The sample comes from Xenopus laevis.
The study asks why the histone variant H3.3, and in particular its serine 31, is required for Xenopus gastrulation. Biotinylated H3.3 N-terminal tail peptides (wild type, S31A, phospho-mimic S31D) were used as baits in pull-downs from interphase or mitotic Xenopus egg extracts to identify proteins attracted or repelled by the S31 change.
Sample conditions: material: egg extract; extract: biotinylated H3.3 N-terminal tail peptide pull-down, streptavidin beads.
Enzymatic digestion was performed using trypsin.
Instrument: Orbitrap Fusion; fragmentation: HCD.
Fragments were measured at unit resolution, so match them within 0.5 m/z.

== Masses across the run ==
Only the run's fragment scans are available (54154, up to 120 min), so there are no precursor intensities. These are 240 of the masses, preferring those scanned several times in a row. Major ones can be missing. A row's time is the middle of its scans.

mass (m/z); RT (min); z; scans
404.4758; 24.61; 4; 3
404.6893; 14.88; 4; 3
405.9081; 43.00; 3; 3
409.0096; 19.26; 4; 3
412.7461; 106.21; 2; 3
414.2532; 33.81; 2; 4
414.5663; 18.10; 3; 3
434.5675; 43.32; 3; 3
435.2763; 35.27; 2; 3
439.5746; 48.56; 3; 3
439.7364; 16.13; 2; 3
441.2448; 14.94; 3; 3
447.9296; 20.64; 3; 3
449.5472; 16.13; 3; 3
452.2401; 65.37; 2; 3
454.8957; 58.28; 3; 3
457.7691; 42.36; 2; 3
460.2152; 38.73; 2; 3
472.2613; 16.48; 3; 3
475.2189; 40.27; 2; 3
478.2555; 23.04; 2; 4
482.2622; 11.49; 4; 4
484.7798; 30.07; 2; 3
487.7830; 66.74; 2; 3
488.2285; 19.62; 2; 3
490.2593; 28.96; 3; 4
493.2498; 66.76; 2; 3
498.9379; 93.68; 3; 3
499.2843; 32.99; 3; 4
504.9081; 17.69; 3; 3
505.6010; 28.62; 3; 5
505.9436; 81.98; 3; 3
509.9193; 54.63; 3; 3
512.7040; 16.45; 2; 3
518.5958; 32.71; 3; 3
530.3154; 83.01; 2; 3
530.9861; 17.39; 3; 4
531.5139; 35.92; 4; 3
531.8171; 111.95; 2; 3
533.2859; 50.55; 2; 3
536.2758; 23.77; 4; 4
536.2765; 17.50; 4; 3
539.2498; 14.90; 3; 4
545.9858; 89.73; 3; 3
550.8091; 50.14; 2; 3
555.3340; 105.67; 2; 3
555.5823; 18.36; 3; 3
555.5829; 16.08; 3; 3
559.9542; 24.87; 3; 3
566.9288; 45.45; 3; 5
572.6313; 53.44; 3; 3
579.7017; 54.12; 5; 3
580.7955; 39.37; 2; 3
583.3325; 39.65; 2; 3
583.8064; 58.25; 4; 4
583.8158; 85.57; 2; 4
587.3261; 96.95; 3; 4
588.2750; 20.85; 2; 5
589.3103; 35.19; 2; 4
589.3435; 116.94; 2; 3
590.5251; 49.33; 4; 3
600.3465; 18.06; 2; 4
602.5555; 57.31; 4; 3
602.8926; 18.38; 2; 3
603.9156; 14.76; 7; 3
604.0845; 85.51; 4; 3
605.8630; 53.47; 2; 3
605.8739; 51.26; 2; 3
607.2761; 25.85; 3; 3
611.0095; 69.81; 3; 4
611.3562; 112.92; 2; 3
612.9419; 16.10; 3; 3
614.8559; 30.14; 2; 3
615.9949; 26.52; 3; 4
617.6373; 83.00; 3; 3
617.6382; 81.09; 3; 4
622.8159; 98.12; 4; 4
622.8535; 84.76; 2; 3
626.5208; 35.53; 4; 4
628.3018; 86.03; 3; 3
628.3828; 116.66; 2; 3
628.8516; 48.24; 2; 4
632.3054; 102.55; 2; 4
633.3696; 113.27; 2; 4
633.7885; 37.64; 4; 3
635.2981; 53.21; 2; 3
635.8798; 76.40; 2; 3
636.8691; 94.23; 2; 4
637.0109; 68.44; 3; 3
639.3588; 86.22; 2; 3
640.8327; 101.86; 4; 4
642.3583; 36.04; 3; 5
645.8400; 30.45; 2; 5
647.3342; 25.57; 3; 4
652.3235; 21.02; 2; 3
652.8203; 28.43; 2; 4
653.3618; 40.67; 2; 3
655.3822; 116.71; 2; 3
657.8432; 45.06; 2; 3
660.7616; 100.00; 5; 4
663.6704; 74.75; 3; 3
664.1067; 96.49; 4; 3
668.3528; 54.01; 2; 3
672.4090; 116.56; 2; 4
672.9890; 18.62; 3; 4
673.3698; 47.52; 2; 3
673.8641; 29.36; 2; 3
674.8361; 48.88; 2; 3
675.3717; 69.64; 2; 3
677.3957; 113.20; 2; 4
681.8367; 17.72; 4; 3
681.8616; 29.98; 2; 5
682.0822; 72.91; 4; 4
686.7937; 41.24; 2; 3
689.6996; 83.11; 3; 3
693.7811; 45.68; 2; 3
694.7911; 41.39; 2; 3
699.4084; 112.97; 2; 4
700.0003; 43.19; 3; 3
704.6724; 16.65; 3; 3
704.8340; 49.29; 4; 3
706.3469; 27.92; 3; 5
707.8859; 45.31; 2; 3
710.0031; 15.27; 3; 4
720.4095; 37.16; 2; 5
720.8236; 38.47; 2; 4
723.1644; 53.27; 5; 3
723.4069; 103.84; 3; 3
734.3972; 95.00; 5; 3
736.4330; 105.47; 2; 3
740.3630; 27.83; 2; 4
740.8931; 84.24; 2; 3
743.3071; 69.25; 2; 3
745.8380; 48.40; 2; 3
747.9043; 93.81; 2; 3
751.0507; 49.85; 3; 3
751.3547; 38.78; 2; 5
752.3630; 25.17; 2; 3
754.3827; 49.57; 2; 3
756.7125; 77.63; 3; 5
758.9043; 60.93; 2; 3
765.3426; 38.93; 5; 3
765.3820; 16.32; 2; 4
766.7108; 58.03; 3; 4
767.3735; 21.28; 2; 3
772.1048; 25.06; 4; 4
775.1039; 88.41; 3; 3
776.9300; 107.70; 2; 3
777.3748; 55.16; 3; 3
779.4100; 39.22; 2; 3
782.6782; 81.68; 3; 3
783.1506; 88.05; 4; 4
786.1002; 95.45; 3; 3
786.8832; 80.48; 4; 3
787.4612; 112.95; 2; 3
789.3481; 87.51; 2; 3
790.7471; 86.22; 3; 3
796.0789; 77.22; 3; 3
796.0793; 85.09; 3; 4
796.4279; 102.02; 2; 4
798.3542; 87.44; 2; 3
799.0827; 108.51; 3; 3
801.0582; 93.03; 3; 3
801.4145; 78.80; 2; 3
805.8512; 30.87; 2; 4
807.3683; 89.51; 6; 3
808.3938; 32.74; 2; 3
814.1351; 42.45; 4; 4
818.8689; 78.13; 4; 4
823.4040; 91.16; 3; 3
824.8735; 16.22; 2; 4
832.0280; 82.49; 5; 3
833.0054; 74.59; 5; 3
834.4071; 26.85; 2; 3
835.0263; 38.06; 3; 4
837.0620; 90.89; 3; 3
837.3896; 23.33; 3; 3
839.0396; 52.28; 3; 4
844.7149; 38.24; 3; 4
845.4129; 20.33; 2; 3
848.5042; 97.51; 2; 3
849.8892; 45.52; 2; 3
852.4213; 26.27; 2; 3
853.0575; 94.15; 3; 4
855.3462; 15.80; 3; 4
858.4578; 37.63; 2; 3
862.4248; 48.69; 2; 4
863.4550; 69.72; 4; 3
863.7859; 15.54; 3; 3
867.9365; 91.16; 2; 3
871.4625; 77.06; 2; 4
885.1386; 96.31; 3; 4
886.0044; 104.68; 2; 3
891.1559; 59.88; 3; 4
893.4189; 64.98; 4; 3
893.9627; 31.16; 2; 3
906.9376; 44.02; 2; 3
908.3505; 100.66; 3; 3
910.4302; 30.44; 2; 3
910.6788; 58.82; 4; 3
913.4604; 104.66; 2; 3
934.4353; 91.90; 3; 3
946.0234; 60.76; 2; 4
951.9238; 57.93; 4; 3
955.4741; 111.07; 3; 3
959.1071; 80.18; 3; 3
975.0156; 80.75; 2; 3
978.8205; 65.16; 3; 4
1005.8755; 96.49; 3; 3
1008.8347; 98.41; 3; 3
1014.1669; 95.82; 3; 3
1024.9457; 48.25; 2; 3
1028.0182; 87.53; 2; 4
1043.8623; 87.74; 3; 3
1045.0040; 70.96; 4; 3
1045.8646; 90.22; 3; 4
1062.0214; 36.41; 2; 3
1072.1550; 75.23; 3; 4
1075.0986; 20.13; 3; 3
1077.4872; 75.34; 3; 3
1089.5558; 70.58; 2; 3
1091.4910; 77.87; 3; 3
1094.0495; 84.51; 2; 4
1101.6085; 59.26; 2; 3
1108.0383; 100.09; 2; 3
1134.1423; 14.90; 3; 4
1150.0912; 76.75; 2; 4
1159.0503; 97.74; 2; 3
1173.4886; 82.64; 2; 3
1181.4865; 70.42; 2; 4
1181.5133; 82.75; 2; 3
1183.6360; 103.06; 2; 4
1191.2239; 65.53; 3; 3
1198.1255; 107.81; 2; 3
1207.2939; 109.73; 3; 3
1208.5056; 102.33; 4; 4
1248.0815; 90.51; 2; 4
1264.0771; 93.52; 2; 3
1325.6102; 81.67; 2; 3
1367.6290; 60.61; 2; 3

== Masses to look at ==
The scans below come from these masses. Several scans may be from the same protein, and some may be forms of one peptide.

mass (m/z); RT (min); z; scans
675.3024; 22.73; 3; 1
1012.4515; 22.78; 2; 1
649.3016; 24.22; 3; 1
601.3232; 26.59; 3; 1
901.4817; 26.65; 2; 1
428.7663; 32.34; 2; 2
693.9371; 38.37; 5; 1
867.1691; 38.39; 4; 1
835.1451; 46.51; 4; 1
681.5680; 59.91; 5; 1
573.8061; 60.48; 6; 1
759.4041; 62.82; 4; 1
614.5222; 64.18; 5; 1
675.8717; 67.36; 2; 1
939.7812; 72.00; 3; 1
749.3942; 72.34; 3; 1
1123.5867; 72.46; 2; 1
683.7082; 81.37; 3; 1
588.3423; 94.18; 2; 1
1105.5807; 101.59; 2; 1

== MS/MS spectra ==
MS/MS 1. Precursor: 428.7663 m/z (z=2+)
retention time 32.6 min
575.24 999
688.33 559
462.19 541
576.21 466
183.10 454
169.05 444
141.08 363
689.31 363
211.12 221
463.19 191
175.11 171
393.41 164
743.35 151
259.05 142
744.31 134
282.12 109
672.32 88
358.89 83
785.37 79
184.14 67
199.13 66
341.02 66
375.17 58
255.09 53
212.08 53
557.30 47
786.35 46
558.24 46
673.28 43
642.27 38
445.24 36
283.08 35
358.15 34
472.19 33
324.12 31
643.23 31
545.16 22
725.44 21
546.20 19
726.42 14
Peak labels: 575.24 is y5, 688.33 is y6, 462.19 is y4, 576.21 is y5 M+1, 169.05 is b2, 141.08 is a2, 463.19 is y4 M+1, 175.11 is y1, 393.41 is y7^2, 259.05 is y2-NH3, 282.12 is b3, 785.37 is y7, 375.17 is y3, 557.30 is y5-H2O, 786.35 is y7 M+1, 445.24 is y4-NH3, 358.15 is y3-NH3
Candidates, best first: {"APIISVTR": "99%"}
From: Pyruvate kinase PKM (pkm, Q92122)

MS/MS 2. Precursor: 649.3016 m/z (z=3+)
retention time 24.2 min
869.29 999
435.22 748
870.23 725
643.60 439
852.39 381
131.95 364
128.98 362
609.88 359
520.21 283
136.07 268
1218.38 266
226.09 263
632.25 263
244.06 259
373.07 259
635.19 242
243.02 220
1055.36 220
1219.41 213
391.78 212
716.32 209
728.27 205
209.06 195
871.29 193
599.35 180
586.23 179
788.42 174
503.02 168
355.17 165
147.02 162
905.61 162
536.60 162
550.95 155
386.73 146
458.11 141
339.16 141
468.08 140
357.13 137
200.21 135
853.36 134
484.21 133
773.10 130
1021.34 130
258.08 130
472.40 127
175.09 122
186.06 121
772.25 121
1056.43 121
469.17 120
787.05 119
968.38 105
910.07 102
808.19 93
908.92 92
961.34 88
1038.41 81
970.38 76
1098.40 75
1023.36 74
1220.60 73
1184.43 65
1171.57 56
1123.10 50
Peak labels: 869.29 is y8, 435.22 is y8^2, 643.60 is p-H2O^3, 852.39 is y15^2, 128.98 is y1-H2O, 609.88 is y11^2, 520.21 is y5, 136.07 is imm(Y), 1218.38 is y11, 635.19 is y6, 243.02 is b2, 1055.36 is y10, 1219.41 is y11 M+1, 728.27 is b6, 147.02 is y1, 386.73 is y7^2, 186.06 is y2-H2O, 772.25 is y7, 1056.43 is y10 M+1, 968.38 is y9, 1038.41 is y10-NH3
Candidates, best first: {"NQEENIYSVPHDSTQGK": "99%"}
From: Rho GTPase-activating protein 35 (arhgap35, Q6NU25)

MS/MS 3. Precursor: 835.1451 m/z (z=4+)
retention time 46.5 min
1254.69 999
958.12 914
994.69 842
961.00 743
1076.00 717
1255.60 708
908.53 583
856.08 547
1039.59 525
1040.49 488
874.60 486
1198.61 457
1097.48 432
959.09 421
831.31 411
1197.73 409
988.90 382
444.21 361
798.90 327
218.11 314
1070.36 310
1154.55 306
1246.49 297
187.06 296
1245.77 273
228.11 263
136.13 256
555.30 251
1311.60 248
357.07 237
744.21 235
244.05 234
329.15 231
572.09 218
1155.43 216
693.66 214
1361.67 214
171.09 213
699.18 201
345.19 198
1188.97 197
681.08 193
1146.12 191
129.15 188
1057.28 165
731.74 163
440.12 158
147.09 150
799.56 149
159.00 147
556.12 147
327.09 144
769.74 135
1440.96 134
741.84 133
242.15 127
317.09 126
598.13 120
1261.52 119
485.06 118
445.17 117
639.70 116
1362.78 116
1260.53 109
Peak labels: 1254.69 is y23^2, 958.12 is y18^2, 994.69 is y28^3, 961.00 is y27^3, 908.53 is y25^3, 856.08 is y16^2, 1039.59 is y19^2, 874.60 is y24^3, 1097.48 is y20^2, 1197.73 is y22^2, 444.21 is y4, 798.90 is y22^3 or y14^2, 218.11 is y2, 1245.77 is y23-H2O^2, 228.11 is b3, 136.13 is imm(Y), 555.30 is y5-NH3, 1311.60 is y24^2, 357.07 is b4, 744.21 is y7, 329.15 is y3-H2O or a4, 572.09 is y5, 693.66 is y19^3, 1361.67 is y25^2, 171.09 is b2, 129.15 is y1-H2O, 440.12 is b5-H2O, 147.09 is y1, 769.74 is y21^3, 1440.96 is y27^2, 598.13 is b7-H2O, 445.17 is y4 M+1, 1260.53 is b13
Candidates, best first: {"IGGETGTTINSNDYGFGGQKRPLDDGDQPEAK": "99%"}
From: Far upstream element-binding protein 1 (fubp1.S, A0A8J0V8K7)

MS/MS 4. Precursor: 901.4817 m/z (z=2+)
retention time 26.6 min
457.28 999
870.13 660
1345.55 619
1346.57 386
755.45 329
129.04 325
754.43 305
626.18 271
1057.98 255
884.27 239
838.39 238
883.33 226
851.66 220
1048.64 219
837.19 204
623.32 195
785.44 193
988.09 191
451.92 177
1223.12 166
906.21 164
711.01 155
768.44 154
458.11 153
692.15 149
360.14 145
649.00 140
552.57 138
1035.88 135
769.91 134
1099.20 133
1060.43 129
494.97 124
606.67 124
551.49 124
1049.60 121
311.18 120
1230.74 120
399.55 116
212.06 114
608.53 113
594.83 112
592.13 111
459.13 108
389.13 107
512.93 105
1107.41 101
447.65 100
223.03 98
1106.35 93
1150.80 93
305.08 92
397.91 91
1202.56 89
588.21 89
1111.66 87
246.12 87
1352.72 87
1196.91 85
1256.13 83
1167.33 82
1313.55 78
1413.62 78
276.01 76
Peak labels: 457.28 is y4, 1345.55 is b12, 1346.57 is b12 M+1, 129.04 is y1-H2O, 754.43 is b6, 851.66 is b7, 1048.64 is y10, 623.32 is b5-NH3, 458.11 is y4 M+1, 360.14 is y3, 1049.60 is y10 M+1, 1230.74 is b11, 246.12 is y2
Candidates, best first: {"IELQRNPPPNADPNVK": "90%"}
From: Far upstream element-binding protein 1 (fubp1.S, A0A8J0V8K7)

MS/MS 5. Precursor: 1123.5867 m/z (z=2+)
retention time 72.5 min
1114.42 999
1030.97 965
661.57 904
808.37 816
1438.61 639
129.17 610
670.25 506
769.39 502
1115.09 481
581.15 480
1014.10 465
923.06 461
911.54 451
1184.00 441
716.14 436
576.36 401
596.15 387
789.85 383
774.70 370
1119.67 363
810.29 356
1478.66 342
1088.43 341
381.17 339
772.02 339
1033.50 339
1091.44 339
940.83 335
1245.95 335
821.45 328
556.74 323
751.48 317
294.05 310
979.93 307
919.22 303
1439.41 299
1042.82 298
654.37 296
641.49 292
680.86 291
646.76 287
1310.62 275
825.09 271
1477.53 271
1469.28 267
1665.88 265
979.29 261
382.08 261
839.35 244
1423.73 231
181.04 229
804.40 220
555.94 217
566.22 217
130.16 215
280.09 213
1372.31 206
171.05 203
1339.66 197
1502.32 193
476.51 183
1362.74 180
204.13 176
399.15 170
Peak labels: 1114.42 is p-H2O^2, 1030.97 is y20^2, 808.37 is y8, 1438.61 is b14, 769.39 is b7, 581.15 is y5, 1478.66 is b15-NH3, 381.17 is y3, 751.48 is y7, 294.05 is y2, 654.37 is b6, 1665.88 is b17, 1339.66 is b13, 1362.74 is y14-H2O
Candidates, best first: {"VSPLTRDPTEATAVGAVEASFK": "90%"}
From: Pyruvate kinase PKM (pkm, Q92122)

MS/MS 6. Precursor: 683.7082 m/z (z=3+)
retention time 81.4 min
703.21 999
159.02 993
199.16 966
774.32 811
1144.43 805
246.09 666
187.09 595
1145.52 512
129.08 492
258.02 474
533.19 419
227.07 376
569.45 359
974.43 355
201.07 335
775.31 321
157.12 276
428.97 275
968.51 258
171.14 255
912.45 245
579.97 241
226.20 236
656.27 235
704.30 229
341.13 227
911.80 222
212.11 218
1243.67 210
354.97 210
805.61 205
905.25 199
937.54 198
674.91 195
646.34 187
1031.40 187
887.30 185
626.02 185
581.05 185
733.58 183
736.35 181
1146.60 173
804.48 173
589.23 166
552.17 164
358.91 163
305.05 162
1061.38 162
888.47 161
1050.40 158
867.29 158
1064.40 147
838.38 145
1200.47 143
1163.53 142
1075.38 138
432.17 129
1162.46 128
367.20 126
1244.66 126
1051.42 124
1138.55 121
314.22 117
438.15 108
Peak labels: 703.21 is y7, 199.16 is a2, 774.32 is y8, 1144.43 is y12, 246.09 is y2, 1145.52 is y12 M+1, 533.19 is y5, 227.07 is b2, 974.43 is y10, 775.31 is y8 M+1, 157.12 is y1-H2O, 968.51 is y19^2, 912.45 is y18^2, 704.30 is y7 M+1, 341.13 is b3, 1243.67 is y13, 805.61 is y16^2, 905.25 is b8, 646.34 is y6, 887.30 is y9 or b8-H2O, 1075.38 is b10, 432.17 is y4, 1162.46 is b11, 1244.66 is y13 M+1
Candidates, best first: {"ILNVDNHVGISIAGLTADAR": "99%"}
From: Proteasome subunit alpha type (psma1.L, Q58E21)

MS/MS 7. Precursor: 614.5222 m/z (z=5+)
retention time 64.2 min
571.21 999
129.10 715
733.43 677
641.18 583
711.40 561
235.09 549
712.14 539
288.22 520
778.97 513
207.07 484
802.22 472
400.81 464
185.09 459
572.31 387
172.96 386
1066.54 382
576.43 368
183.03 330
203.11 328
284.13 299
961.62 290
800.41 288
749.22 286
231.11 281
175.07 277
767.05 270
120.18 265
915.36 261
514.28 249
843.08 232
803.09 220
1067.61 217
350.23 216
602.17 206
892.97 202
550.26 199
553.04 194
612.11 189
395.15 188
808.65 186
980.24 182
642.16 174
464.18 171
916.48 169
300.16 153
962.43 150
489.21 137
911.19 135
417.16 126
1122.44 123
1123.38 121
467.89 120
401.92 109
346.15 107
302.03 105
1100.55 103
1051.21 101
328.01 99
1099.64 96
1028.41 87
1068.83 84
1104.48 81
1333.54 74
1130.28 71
Peak labels: 571.21 is y5, 733.43 is y14^2, 711.40 is y19^3, 288.22 is y2, 802.22 is b14^2 or y22^3, 400.81 is y7^2, 572.31 is y5 M+1, 172.96 is a2, 1066.54 is y19^2, 183.03 is b2-H2O, 284.13 is b3-H2O, 961.62 is y17^2, 800.41 is y7, 175.07 is y1, 120.18 is imm(F), 915.36 is y8, 514.28 is y4, 350.23 is y6^2, 892.97 is y16^2, 550.26 is y10^2, 916.48 is y8 M+1, 417.16 is y3, 302.03 is b3, 1099.64 is y10, 1028.41 is y9, 1130.28 is b11-NH3
Candidates, best first: {"EATESFASNPIHYRPVAVALDTKGPEIR": "99%"}
From: a variant or close relative of Pyruvate kinase PKM (pkm, Q92122)

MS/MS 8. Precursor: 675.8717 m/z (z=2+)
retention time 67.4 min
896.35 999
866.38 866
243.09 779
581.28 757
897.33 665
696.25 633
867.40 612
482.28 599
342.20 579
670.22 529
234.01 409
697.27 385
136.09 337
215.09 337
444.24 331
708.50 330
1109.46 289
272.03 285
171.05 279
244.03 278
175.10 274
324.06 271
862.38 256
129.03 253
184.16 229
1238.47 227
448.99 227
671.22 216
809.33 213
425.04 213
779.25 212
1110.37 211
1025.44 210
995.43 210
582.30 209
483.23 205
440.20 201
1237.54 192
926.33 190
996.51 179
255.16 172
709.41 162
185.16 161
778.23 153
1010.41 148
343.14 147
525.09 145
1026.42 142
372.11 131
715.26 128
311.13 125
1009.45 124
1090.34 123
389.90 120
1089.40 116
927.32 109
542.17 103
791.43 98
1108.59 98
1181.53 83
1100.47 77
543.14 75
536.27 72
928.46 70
Peak labels: 866.38 is y8, 581.28 is y5, 696.25 is y6, 867.40 is y8 M+1, 482.28 is y4, 1109.46 is y10, 272.03 is y2, 171.05 is b2, 175.10 is y1, 809.33 is y7, 1110.37 is y10 M+1, 995.43 is y9, 582.30 is y5 M+1, 483.23 is y4 M+1, 1237.54 is y12, 525.09 is b6-NH3, 542.17 is b6
Candidates, best first: {"IGANEGIDVPIPR": "99%"}
From: Far upstream element-binding protein 1 (fubp1.S, A0A8J0V8K7)

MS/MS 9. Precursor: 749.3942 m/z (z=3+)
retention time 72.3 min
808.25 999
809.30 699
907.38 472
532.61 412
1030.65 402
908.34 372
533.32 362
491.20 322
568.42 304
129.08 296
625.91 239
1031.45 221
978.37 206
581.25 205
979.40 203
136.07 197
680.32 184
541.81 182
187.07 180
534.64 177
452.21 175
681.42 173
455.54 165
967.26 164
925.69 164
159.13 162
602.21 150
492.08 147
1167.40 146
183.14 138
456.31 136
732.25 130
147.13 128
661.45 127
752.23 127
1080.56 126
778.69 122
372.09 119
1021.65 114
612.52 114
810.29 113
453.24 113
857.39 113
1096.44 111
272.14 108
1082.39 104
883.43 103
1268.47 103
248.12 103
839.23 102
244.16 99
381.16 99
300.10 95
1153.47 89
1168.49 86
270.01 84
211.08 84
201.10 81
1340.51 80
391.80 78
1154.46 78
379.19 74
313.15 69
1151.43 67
Same neutral mass as scan 5, in a different charge state and at about the same time. Shared peaks include scan 5's y3, y5, y8 and y20^2.
Peak labels: 808.25 is y8, 907.38 is y9, 1030.65 is y20^2, 129.08 is y1-H2O, 625.91 is b12-H2O^2, 978.37 is y10, 581.25 is y5, 680.32 is y6, 187.07 is b2, 452.21 is y4, 925.69 is y18^2, 159.13 is a2, 1167.40 is b11, 147.13 is y1, 661.45 is b13-H2O^2, 752.23 is b7-NH3, 1021.65 is y20-H2O^2, 1096.44 is b10, 1268.47 is b12, 381.16 is y3, 1168.49 is b11 M+1, 379.19 is b4-H2O
Candidates, best first: {"VSPLTRDPTEATAVGAVEASFK": "99%"}
From: Pyruvate kinase PKM (pkm, Q92122)

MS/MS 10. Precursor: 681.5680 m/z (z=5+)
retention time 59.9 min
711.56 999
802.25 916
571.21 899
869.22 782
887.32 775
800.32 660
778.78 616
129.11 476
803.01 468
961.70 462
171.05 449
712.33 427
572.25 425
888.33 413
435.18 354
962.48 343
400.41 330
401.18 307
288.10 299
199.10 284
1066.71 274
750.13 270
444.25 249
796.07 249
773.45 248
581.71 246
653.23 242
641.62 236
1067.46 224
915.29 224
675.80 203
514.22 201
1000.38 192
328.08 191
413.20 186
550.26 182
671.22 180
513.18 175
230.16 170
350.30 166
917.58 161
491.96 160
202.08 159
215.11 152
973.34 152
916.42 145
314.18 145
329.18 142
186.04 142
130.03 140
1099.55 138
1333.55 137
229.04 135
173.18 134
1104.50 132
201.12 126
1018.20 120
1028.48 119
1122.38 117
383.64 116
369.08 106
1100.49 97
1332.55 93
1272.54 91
Peak labels: 711.56 is y19^3, 802.25 is y22^3, 571.21 is y5, 887.32 is b8, 800.32 is b7 or y7, 778.78 is y21^3, 961.70 is y17^2, 572.25 is y5 M+1, 888.33 is b8 M+1, 288.10 is y2, 1066.71 is y19^2, 444.25 is b8^2, 653.23 is b6-H2O, 915.29 is y8, 514.22 is y4, 1000.38 is b9, 550.26 is y10^2, 671.22 is b6, 350.30 is y6^2, 916.42 is y8 M+1, 186.04 is a2, 1099.55 is y10, 1018.20 is y18^2, 1028.48 is y9, 1100.49 is y10 M+1, 1272.54 is b12
Candidates, best first: {"NVREATESLASNPIHYRPVAVALDTKGPEIR": "99%"}
From: Pyruvate kinase PKM (pkm, Q92122)

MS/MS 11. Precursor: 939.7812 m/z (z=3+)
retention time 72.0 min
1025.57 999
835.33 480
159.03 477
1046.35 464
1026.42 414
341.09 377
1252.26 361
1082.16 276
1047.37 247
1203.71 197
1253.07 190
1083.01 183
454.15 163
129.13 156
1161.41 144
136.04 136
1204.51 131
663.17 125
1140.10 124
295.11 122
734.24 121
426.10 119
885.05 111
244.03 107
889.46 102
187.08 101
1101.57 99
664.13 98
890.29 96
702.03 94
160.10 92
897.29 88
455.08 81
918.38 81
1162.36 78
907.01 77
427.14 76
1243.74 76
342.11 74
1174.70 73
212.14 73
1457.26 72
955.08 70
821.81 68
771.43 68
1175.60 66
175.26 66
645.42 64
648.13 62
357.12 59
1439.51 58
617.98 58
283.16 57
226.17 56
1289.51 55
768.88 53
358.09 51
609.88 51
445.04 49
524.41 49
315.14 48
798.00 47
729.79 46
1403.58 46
Peak labels: 1025.57 is y18^2, 835.33 is y23^3, 159.03 is imm(W), 1046.35 is y9, 1252.26 is y23^2, 1082.16 is y19^2, 1047.37 is y9 M+1, 1203.71 is y22^2, 1161.41 is y10, 136.04 is imm(Y), 663.17 is y5, 734.24 is y6, 702.03 is y12^2, 897.29 is y24^3, 1162.36 is y10 M+1, 1289.51 is y11, 315.14 is b3
Candidates, best first: {"AGWPGADIPNASYDLKDPSQAPNYNR": "99%"}
From: BAG domain-containing protein (XELAEV_18018876mg, A0A974DDW3)

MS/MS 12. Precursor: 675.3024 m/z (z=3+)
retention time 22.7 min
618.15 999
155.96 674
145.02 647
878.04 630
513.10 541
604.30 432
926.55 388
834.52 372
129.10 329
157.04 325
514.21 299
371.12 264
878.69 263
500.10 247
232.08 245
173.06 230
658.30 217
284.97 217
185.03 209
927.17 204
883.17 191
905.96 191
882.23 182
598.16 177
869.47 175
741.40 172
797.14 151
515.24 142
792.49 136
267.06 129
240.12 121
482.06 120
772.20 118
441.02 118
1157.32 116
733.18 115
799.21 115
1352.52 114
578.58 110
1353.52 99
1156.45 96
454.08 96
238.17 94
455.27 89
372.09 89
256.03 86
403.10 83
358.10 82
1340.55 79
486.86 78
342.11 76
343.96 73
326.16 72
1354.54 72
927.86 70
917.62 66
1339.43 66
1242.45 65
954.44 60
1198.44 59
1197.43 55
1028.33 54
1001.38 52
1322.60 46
Peak labels: 618.15 is y16^3 or b12-H2O^2, 155.96 is y1, 145.02 is a2, 878.04 is y15^2, 513.10 is y4, 926.55 is y16^2, 834.52 is y14^2, 173.06 is b2, 284.97 is y2, 882.23 is y7-NH3, 741.40 is y12^2, 267.06 is y2-H2O, 799.21 is y13^2, 1352.52 is y11, 578.58 is y9^2, 1353.52 is y11 M+1, 1156.45 is y9
Candidates, best first: {"TAPSADEPVEKQEEPMEH": "99%"}
From: a variant or close relative of Proteasome subunit alpha type (psma1.L, Q58E21)

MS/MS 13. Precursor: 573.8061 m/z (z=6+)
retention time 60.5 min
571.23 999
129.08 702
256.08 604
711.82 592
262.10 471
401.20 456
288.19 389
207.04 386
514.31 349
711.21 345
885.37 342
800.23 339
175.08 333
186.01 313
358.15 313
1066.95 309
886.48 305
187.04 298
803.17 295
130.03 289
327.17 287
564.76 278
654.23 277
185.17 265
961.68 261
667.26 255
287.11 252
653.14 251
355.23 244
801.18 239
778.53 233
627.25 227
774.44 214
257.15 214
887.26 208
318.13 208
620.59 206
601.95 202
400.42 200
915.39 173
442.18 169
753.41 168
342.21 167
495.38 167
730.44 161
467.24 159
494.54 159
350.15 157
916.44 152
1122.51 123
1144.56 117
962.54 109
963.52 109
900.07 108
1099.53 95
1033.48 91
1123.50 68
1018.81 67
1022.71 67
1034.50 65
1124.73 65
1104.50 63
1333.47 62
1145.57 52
Compared with scan 7, the neutral mass is about 369.22 Da heavier. The peaks in common include scan 7's y4, y5, y6^2, y8, y10, y17^2, y19^2 and y19^3.
Peak labels: 571.23 is y5, 711.82 is y19^3, 288.19 is y2, 514.31 is y4, 800.23 is y7 or b7, 175.08 is y1, 186.01 is a2, 1066.95 is y19^2, 654.23 is b6-NH3 or b12^2, 961.68 is y17^2, 778.53 is y21^3, 915.39 is y8, 342.21 is a3, 350.15 is y6^2, 900.07 is b16-H2O^2, 1099.53 is y10
Candidates, best first: {"NVREATESFASNPIHYRPVAVALDTKGPEIR": "99%"}
From: a variant or close relative of Pyruvate kinase PKM (pkm, Q92122)

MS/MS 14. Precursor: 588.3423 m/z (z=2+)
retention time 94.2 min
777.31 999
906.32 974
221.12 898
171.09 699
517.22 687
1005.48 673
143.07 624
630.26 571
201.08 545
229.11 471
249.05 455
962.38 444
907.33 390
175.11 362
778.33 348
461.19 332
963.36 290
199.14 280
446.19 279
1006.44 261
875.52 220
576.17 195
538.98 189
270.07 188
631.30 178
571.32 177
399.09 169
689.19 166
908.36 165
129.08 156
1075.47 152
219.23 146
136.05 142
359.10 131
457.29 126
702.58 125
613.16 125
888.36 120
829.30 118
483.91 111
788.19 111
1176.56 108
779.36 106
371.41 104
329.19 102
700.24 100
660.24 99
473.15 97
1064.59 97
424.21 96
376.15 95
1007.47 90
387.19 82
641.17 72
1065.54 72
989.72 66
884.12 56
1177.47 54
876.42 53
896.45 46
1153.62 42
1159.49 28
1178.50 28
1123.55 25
Peak labels: 777.31 is y7, 906.32 is y8, 171.09 is b2, 517.22 is y5, 1005.48 is y9, 143.07 is a2, 630.26 is y6, 907.33 is y8 M+1, 175.11 is y1, 778.33 is y7 M+1, 446.19 is y4, 1006.44 is y9 M+1, 270.07 is b3, 631.30 is y6 M+1, 399.09 is b4, 359.10 is y3, 641.17 is b6-H2O
Candidates, best first: {"AVVEFLASLAR": "99%"}
From: Chromatin assembly factor 1 subunit B (chaf1b.L, Q07CZ6)

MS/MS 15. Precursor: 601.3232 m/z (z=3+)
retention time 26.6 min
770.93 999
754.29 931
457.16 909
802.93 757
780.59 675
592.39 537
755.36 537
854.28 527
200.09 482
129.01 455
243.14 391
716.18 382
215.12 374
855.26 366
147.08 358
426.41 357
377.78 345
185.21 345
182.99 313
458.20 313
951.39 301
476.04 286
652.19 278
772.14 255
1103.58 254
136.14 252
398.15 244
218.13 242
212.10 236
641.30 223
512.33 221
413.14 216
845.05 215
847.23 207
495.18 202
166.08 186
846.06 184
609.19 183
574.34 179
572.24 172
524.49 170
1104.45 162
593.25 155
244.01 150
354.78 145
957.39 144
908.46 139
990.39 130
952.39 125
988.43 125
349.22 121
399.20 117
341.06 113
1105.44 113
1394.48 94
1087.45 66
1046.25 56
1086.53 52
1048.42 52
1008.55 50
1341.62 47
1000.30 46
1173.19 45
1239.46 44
The same neutral mass as scan 4, in a different charge state and at about the same time. Recurring here: scan 4's b6, y4 and y10.
Peak labels: 754.29 is b6, 457.16 is y4, 780.59 is y14^2, 755.36 is b6 M+1, 854.28 is y8, 129.01 is y1-H2O, 243.14 is b2, 215.12 is a2, 855.26 is y8 M+1, 147.08 is y1, 426.41 is b7^2, 377.78 is b6^2, 458.20 is y4 M+1, 951.39 is y9, 476.04 is y9^2, 845.05 is y15^2, 572.24 is y5, 524.49 is y10^2, 952.39 is y9 M+1, 1048.42 is y10
Candidates, best first: {"IELQRNPPPNADPNVK": "99%"}
From: Far upstream element-binding protein 1 (fubp1.S, A0A8J0V8K7)

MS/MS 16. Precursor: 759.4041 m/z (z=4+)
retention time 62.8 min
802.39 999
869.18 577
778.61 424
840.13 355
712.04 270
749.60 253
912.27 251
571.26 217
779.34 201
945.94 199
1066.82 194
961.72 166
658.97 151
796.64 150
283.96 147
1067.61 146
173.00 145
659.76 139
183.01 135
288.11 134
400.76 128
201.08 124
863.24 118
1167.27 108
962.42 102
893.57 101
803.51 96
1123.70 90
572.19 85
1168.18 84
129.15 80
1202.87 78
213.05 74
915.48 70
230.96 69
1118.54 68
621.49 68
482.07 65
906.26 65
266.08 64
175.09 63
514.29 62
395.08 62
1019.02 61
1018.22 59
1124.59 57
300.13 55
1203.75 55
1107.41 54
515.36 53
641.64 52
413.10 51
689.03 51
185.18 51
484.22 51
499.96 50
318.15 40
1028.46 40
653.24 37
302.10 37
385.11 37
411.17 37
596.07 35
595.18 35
Against scan 10, the neutral mass is about 369.22 Da lighter. The peaks in common include scan 10's y5, y8, y9, y17^2, y18^2, y19^2, y21^3 and y22^3. Moved by the same mass: scan 10's b6 to 302.10 (b3 here).
Peak labels: 802.39 is y22^3, 869.18 is y24^3, 778.61 is y21^3, 840.13 is y23^3, 749.60 is y20^3, 571.26 is y5, 1066.82 is y19^2, 961.72 is y17^2, 283.96 is b3-H2O, 173.00 is a2, 183.01 is b2-H2O, 288.11 is y2, 400.76 is y7^2, 201.08 is b2, 1167.27 is y21^2, 1123.70 is y20^2, 572.19 is y5 M+1, 1202.87 is y22^2, 915.48 is y8, 175.09 is y1, 514.29 is y4, 1018.22 is y18^2, 413.10 is b4-H2O, 1028.46 is y9, 302.10 is b3
Candidates, best first: {"EATESLASNPIHYRPVAVALDTKGPEIR": "99%"}
From: Pyruvate kinase PKM (pkm, Q92122)

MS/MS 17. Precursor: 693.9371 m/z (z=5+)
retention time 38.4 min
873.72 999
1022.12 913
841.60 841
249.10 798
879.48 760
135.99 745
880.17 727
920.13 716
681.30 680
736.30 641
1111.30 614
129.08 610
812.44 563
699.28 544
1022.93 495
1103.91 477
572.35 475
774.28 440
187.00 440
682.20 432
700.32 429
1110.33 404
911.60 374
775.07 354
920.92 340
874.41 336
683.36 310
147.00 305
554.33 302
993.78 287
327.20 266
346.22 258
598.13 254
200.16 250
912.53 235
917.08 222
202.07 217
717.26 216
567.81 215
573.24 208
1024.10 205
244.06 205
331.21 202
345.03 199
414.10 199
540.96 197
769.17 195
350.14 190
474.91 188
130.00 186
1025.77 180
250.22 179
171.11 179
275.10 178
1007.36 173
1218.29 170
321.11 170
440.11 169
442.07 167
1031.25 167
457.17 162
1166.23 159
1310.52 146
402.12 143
Relative to scan 3, this peptide measures about 128.10 Da heavier. Shared peaks include that scan's b2 and y1. Shifted by that mass, divided by the ion's charge: that scan's y2 to 346.22 (y3 here), y4 to 572.35 (y5 here), y16^2 to 920.13 (y17^2 here), y18^2 to 1022.12 (y19^2 here), y19^2 to 1103.91 (y20^2 here).
Peak labels: 1022.12 is y19^2, 841.60 is y23^3, 879.48 is y24^3, 135.99 is imm(Y), 920.13 is y17^2, 736.30 is y20^3, 129.08 is y1-H2O, 812.44 is y22^3 or b9-H2O, 699.28 is b8-H2O, 1103.91 is y20^2, 572.35 is y5, 147.00 is y1, 993.78 is y18^2, 346.22 is y3, 200.16 is a3, 717.26 is b8, 573.24 is y5 M+1, 171.11 is b2, 275.10 is y2, 1218.29 is y22^2, 440.11 is b5-H2O
Candidates, best first: {"IGGETGTTINSNDYGFGGQKRPLDDGDQPEAKK": "99%"}
From: Far upstream element-binding protein 1 (fubp1.S, A0A8J0V8K7)

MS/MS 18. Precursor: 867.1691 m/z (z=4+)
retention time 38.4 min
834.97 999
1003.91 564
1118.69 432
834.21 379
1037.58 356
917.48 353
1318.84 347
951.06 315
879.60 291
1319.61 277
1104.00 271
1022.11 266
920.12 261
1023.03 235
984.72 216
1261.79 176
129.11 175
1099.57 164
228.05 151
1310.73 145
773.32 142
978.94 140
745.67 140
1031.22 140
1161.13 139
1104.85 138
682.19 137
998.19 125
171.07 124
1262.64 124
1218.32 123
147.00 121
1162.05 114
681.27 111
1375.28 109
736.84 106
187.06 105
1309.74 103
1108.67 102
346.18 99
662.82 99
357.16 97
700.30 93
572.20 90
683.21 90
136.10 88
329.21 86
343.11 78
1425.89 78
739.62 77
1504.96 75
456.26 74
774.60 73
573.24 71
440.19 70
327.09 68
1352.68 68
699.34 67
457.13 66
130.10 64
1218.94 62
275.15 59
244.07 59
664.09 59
Same neutral mass as scan 17, in a different charge state and at about the same time. The peaks in common include that scan's y2, y3, y5, y17^2, y19^2, y20^2, y22^2 and y24^3.
Peak labels: 1003.91 is y28^3, 1118.69 is y32^3, 834.21 is b17-H2O^2, 1037.58 is y29^3, 917.48 is y25^3, 1318.84 is y24^2, 951.06 is y26^3, 879.60 is y24^3, 1104.00 is y20^2, 1022.11 is y19^2, 920.12 is y17^2, 984.72 is y27^3 or y18-H2O^2, 1261.79 is y23^2, 129.11 is y1-H2O, 1099.57 is y31^3, 228.05 is b3, 1161.13 is y21^2, 171.07 is b2, 1218.32 is y22^2, 147.00 is y1, 1309.74 is y24-H2O^2, 346.18 is y3, 662.82 is y18^3, 357.16 is b4, 700.30 is y6, 572.20 is y5, 136.10 is imm(Y), 329.21 is y3-NH3 or a4, 1425.89 is y26^2, 1504.96 is y28^2, 774.60 is y21^3, 440.19 is b5-H2O, 699.34 is b8-H2O, 275.15 is y2
Candidates, best first: {"IGGETGTTINSNDYGFGGQKRPLDDGDQPEAKK": "99%"}
From: Far upstream element-binding protein 1 (fubp1.S, A0A8J0V8K7)

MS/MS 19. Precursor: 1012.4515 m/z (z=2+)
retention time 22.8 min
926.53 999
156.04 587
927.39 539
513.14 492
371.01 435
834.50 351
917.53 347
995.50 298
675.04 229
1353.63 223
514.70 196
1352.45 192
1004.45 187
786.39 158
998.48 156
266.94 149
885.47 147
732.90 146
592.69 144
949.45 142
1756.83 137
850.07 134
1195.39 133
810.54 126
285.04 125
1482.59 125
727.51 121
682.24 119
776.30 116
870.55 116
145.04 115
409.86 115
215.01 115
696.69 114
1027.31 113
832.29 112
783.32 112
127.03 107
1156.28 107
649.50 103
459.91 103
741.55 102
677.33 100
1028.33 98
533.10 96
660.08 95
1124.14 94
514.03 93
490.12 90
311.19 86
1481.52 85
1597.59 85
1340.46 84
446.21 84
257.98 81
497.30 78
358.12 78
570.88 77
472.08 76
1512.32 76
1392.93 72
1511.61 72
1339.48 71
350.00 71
The same neutral mass as scan 12, at another charge and at about the same time. Shared peaks include that scan's y1, y2, y4, y9, y11, y12^2, y14^2 and y16^2.
Peak labels: 926.53 is y16^2, 156.04 is y1, 513.14 is y4, 834.50 is y14^2, 917.53 is y16-H2O^2, 1352.45 is y11, 285.04 is y2, 870.55 is b16^2, 145.04 is a2, 1027.31 is y8, 1156.28 is y9, 741.55 is y12^2, 514.03 is y4 M+1, 1481.52 is y12, 1511.61 is b14
Candidates, best first: {"TAPSADEPVEKQEEPMEH": "99%"}
From: a variant or close relative of Proteasome subunit alpha type (psma1.L, Q58E21)

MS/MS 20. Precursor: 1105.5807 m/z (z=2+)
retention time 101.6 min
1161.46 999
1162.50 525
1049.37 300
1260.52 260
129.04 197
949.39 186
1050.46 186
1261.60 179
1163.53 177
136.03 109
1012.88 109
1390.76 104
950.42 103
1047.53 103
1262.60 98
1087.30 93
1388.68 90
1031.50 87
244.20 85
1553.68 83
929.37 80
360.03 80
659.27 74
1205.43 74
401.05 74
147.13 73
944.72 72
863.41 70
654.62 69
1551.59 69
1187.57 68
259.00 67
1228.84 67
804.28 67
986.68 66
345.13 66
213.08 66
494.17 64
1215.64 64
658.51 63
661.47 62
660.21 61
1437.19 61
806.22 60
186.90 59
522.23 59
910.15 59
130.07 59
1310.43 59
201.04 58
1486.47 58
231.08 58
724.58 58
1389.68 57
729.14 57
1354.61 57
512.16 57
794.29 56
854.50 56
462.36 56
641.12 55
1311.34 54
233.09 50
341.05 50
Peak labels: 1161.46 is y11, 1162.50 is y11 M+1, 1049.37 is b9, 1260.52 is y12, 949.39 is y9, 1050.46 is b9 M+1, 136.03 is imm(Y), 1012.88 is y18^2, 1388.68 is y13, 1031.50 is b9-H2O, 659.27 is b6, 401.05 is b4, 1551.59 is y14, 804.28 is b7-H2O, 345.13 is y3, 186.90 is b2, 1389.68 is y13 M+1, 512.16 is b5-H2O, 794.29 is a7, 641.12 is b6-H2O
Candidates, best first: {"SVLTEEYKVPDGMVGFIIGR": "90%"}
From: Far upstream element-binding protein 1 (fubp1.S, A0A8J0V8K7)

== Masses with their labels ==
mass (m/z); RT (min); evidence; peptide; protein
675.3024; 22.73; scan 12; TAPSADEPVEKQEEPMEH; a variant or close relative of psma1.L
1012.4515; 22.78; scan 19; TAPSADEPVEKQEEPMEH; a variant or close relative of psma1.L
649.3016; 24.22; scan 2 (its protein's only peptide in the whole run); NQEENIYSVPHDSTQGK; arhgap35 (rests on one peptide)
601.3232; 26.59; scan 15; IELQRNPPPNADPNVK; fubp1.S
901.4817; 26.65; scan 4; IELQRNPPPNADPNVK; fubp1.S
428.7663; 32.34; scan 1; APIISVTR; pkm
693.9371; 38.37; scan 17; IGGETGTTINSNDYGFGGQKRPLDDGDQPEAKK; fubp1.S
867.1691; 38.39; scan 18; IGGETGTTINSNDYGFGGQKRPLDDGDQPEAKK; fubp1.S
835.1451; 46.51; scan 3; IGGETGTTINSNDYGFGGQKRPLDDGDQPEAK; fubp1.S
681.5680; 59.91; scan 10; NVREATESLASNPIHYRPVAVALDTKGPEIR; pkm
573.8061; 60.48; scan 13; NVREATESFASNPIHYRPVAVALDTKGPEIR; a variant or close relative of pkm
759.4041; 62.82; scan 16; EATESLASNPIHYRPVAVALDTKGPEIR; pkm
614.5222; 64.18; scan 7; EATESFASNPIHYRPVAVALDTKGPEIR; a variant or close relative of pkm
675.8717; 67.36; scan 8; IGANEGIDVPIPR; fubp1.S
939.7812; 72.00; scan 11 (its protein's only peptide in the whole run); AGWPGADIPNASYDLKDPSQAPNYNR; BAG domain-containing protein (A0A974DDW3) (rests on one peptide)
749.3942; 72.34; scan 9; VSPLTRDPTEATAVGAVEASFK; pkm
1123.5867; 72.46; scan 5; VSPLTRDPTEATAVGAVEASFK; pkm
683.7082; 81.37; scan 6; ILNVDNHVGISIAGLTADAR; psma1.L
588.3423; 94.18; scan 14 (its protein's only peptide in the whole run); AVVEFLASLAR; chaf1b.L (rests on one peptide)
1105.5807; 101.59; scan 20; SVLTEEYKVPDGMVGFIIGR; fubp1.S

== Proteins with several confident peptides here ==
- Scans 1, 5, 7, 9, 10, 13 and 16: 6 peptides of Pyruvate kinase PKM (pkm, Q92122) or of its close relatives.
- Scans 3, 4, 8, 15, 17, 18 and 20: 5 peptides of Far upstream element-binding protein 1 (fubp1.S, A0A8J0V8K7). These scans cover residues 34-66, 87-106, 260-272 and 398-413 of its 666 residues.
- Scans 6, 12 and 19: 2 peptides of Proteasome subunit alpha type (psma1.L, Q58E21) or of its close relatives.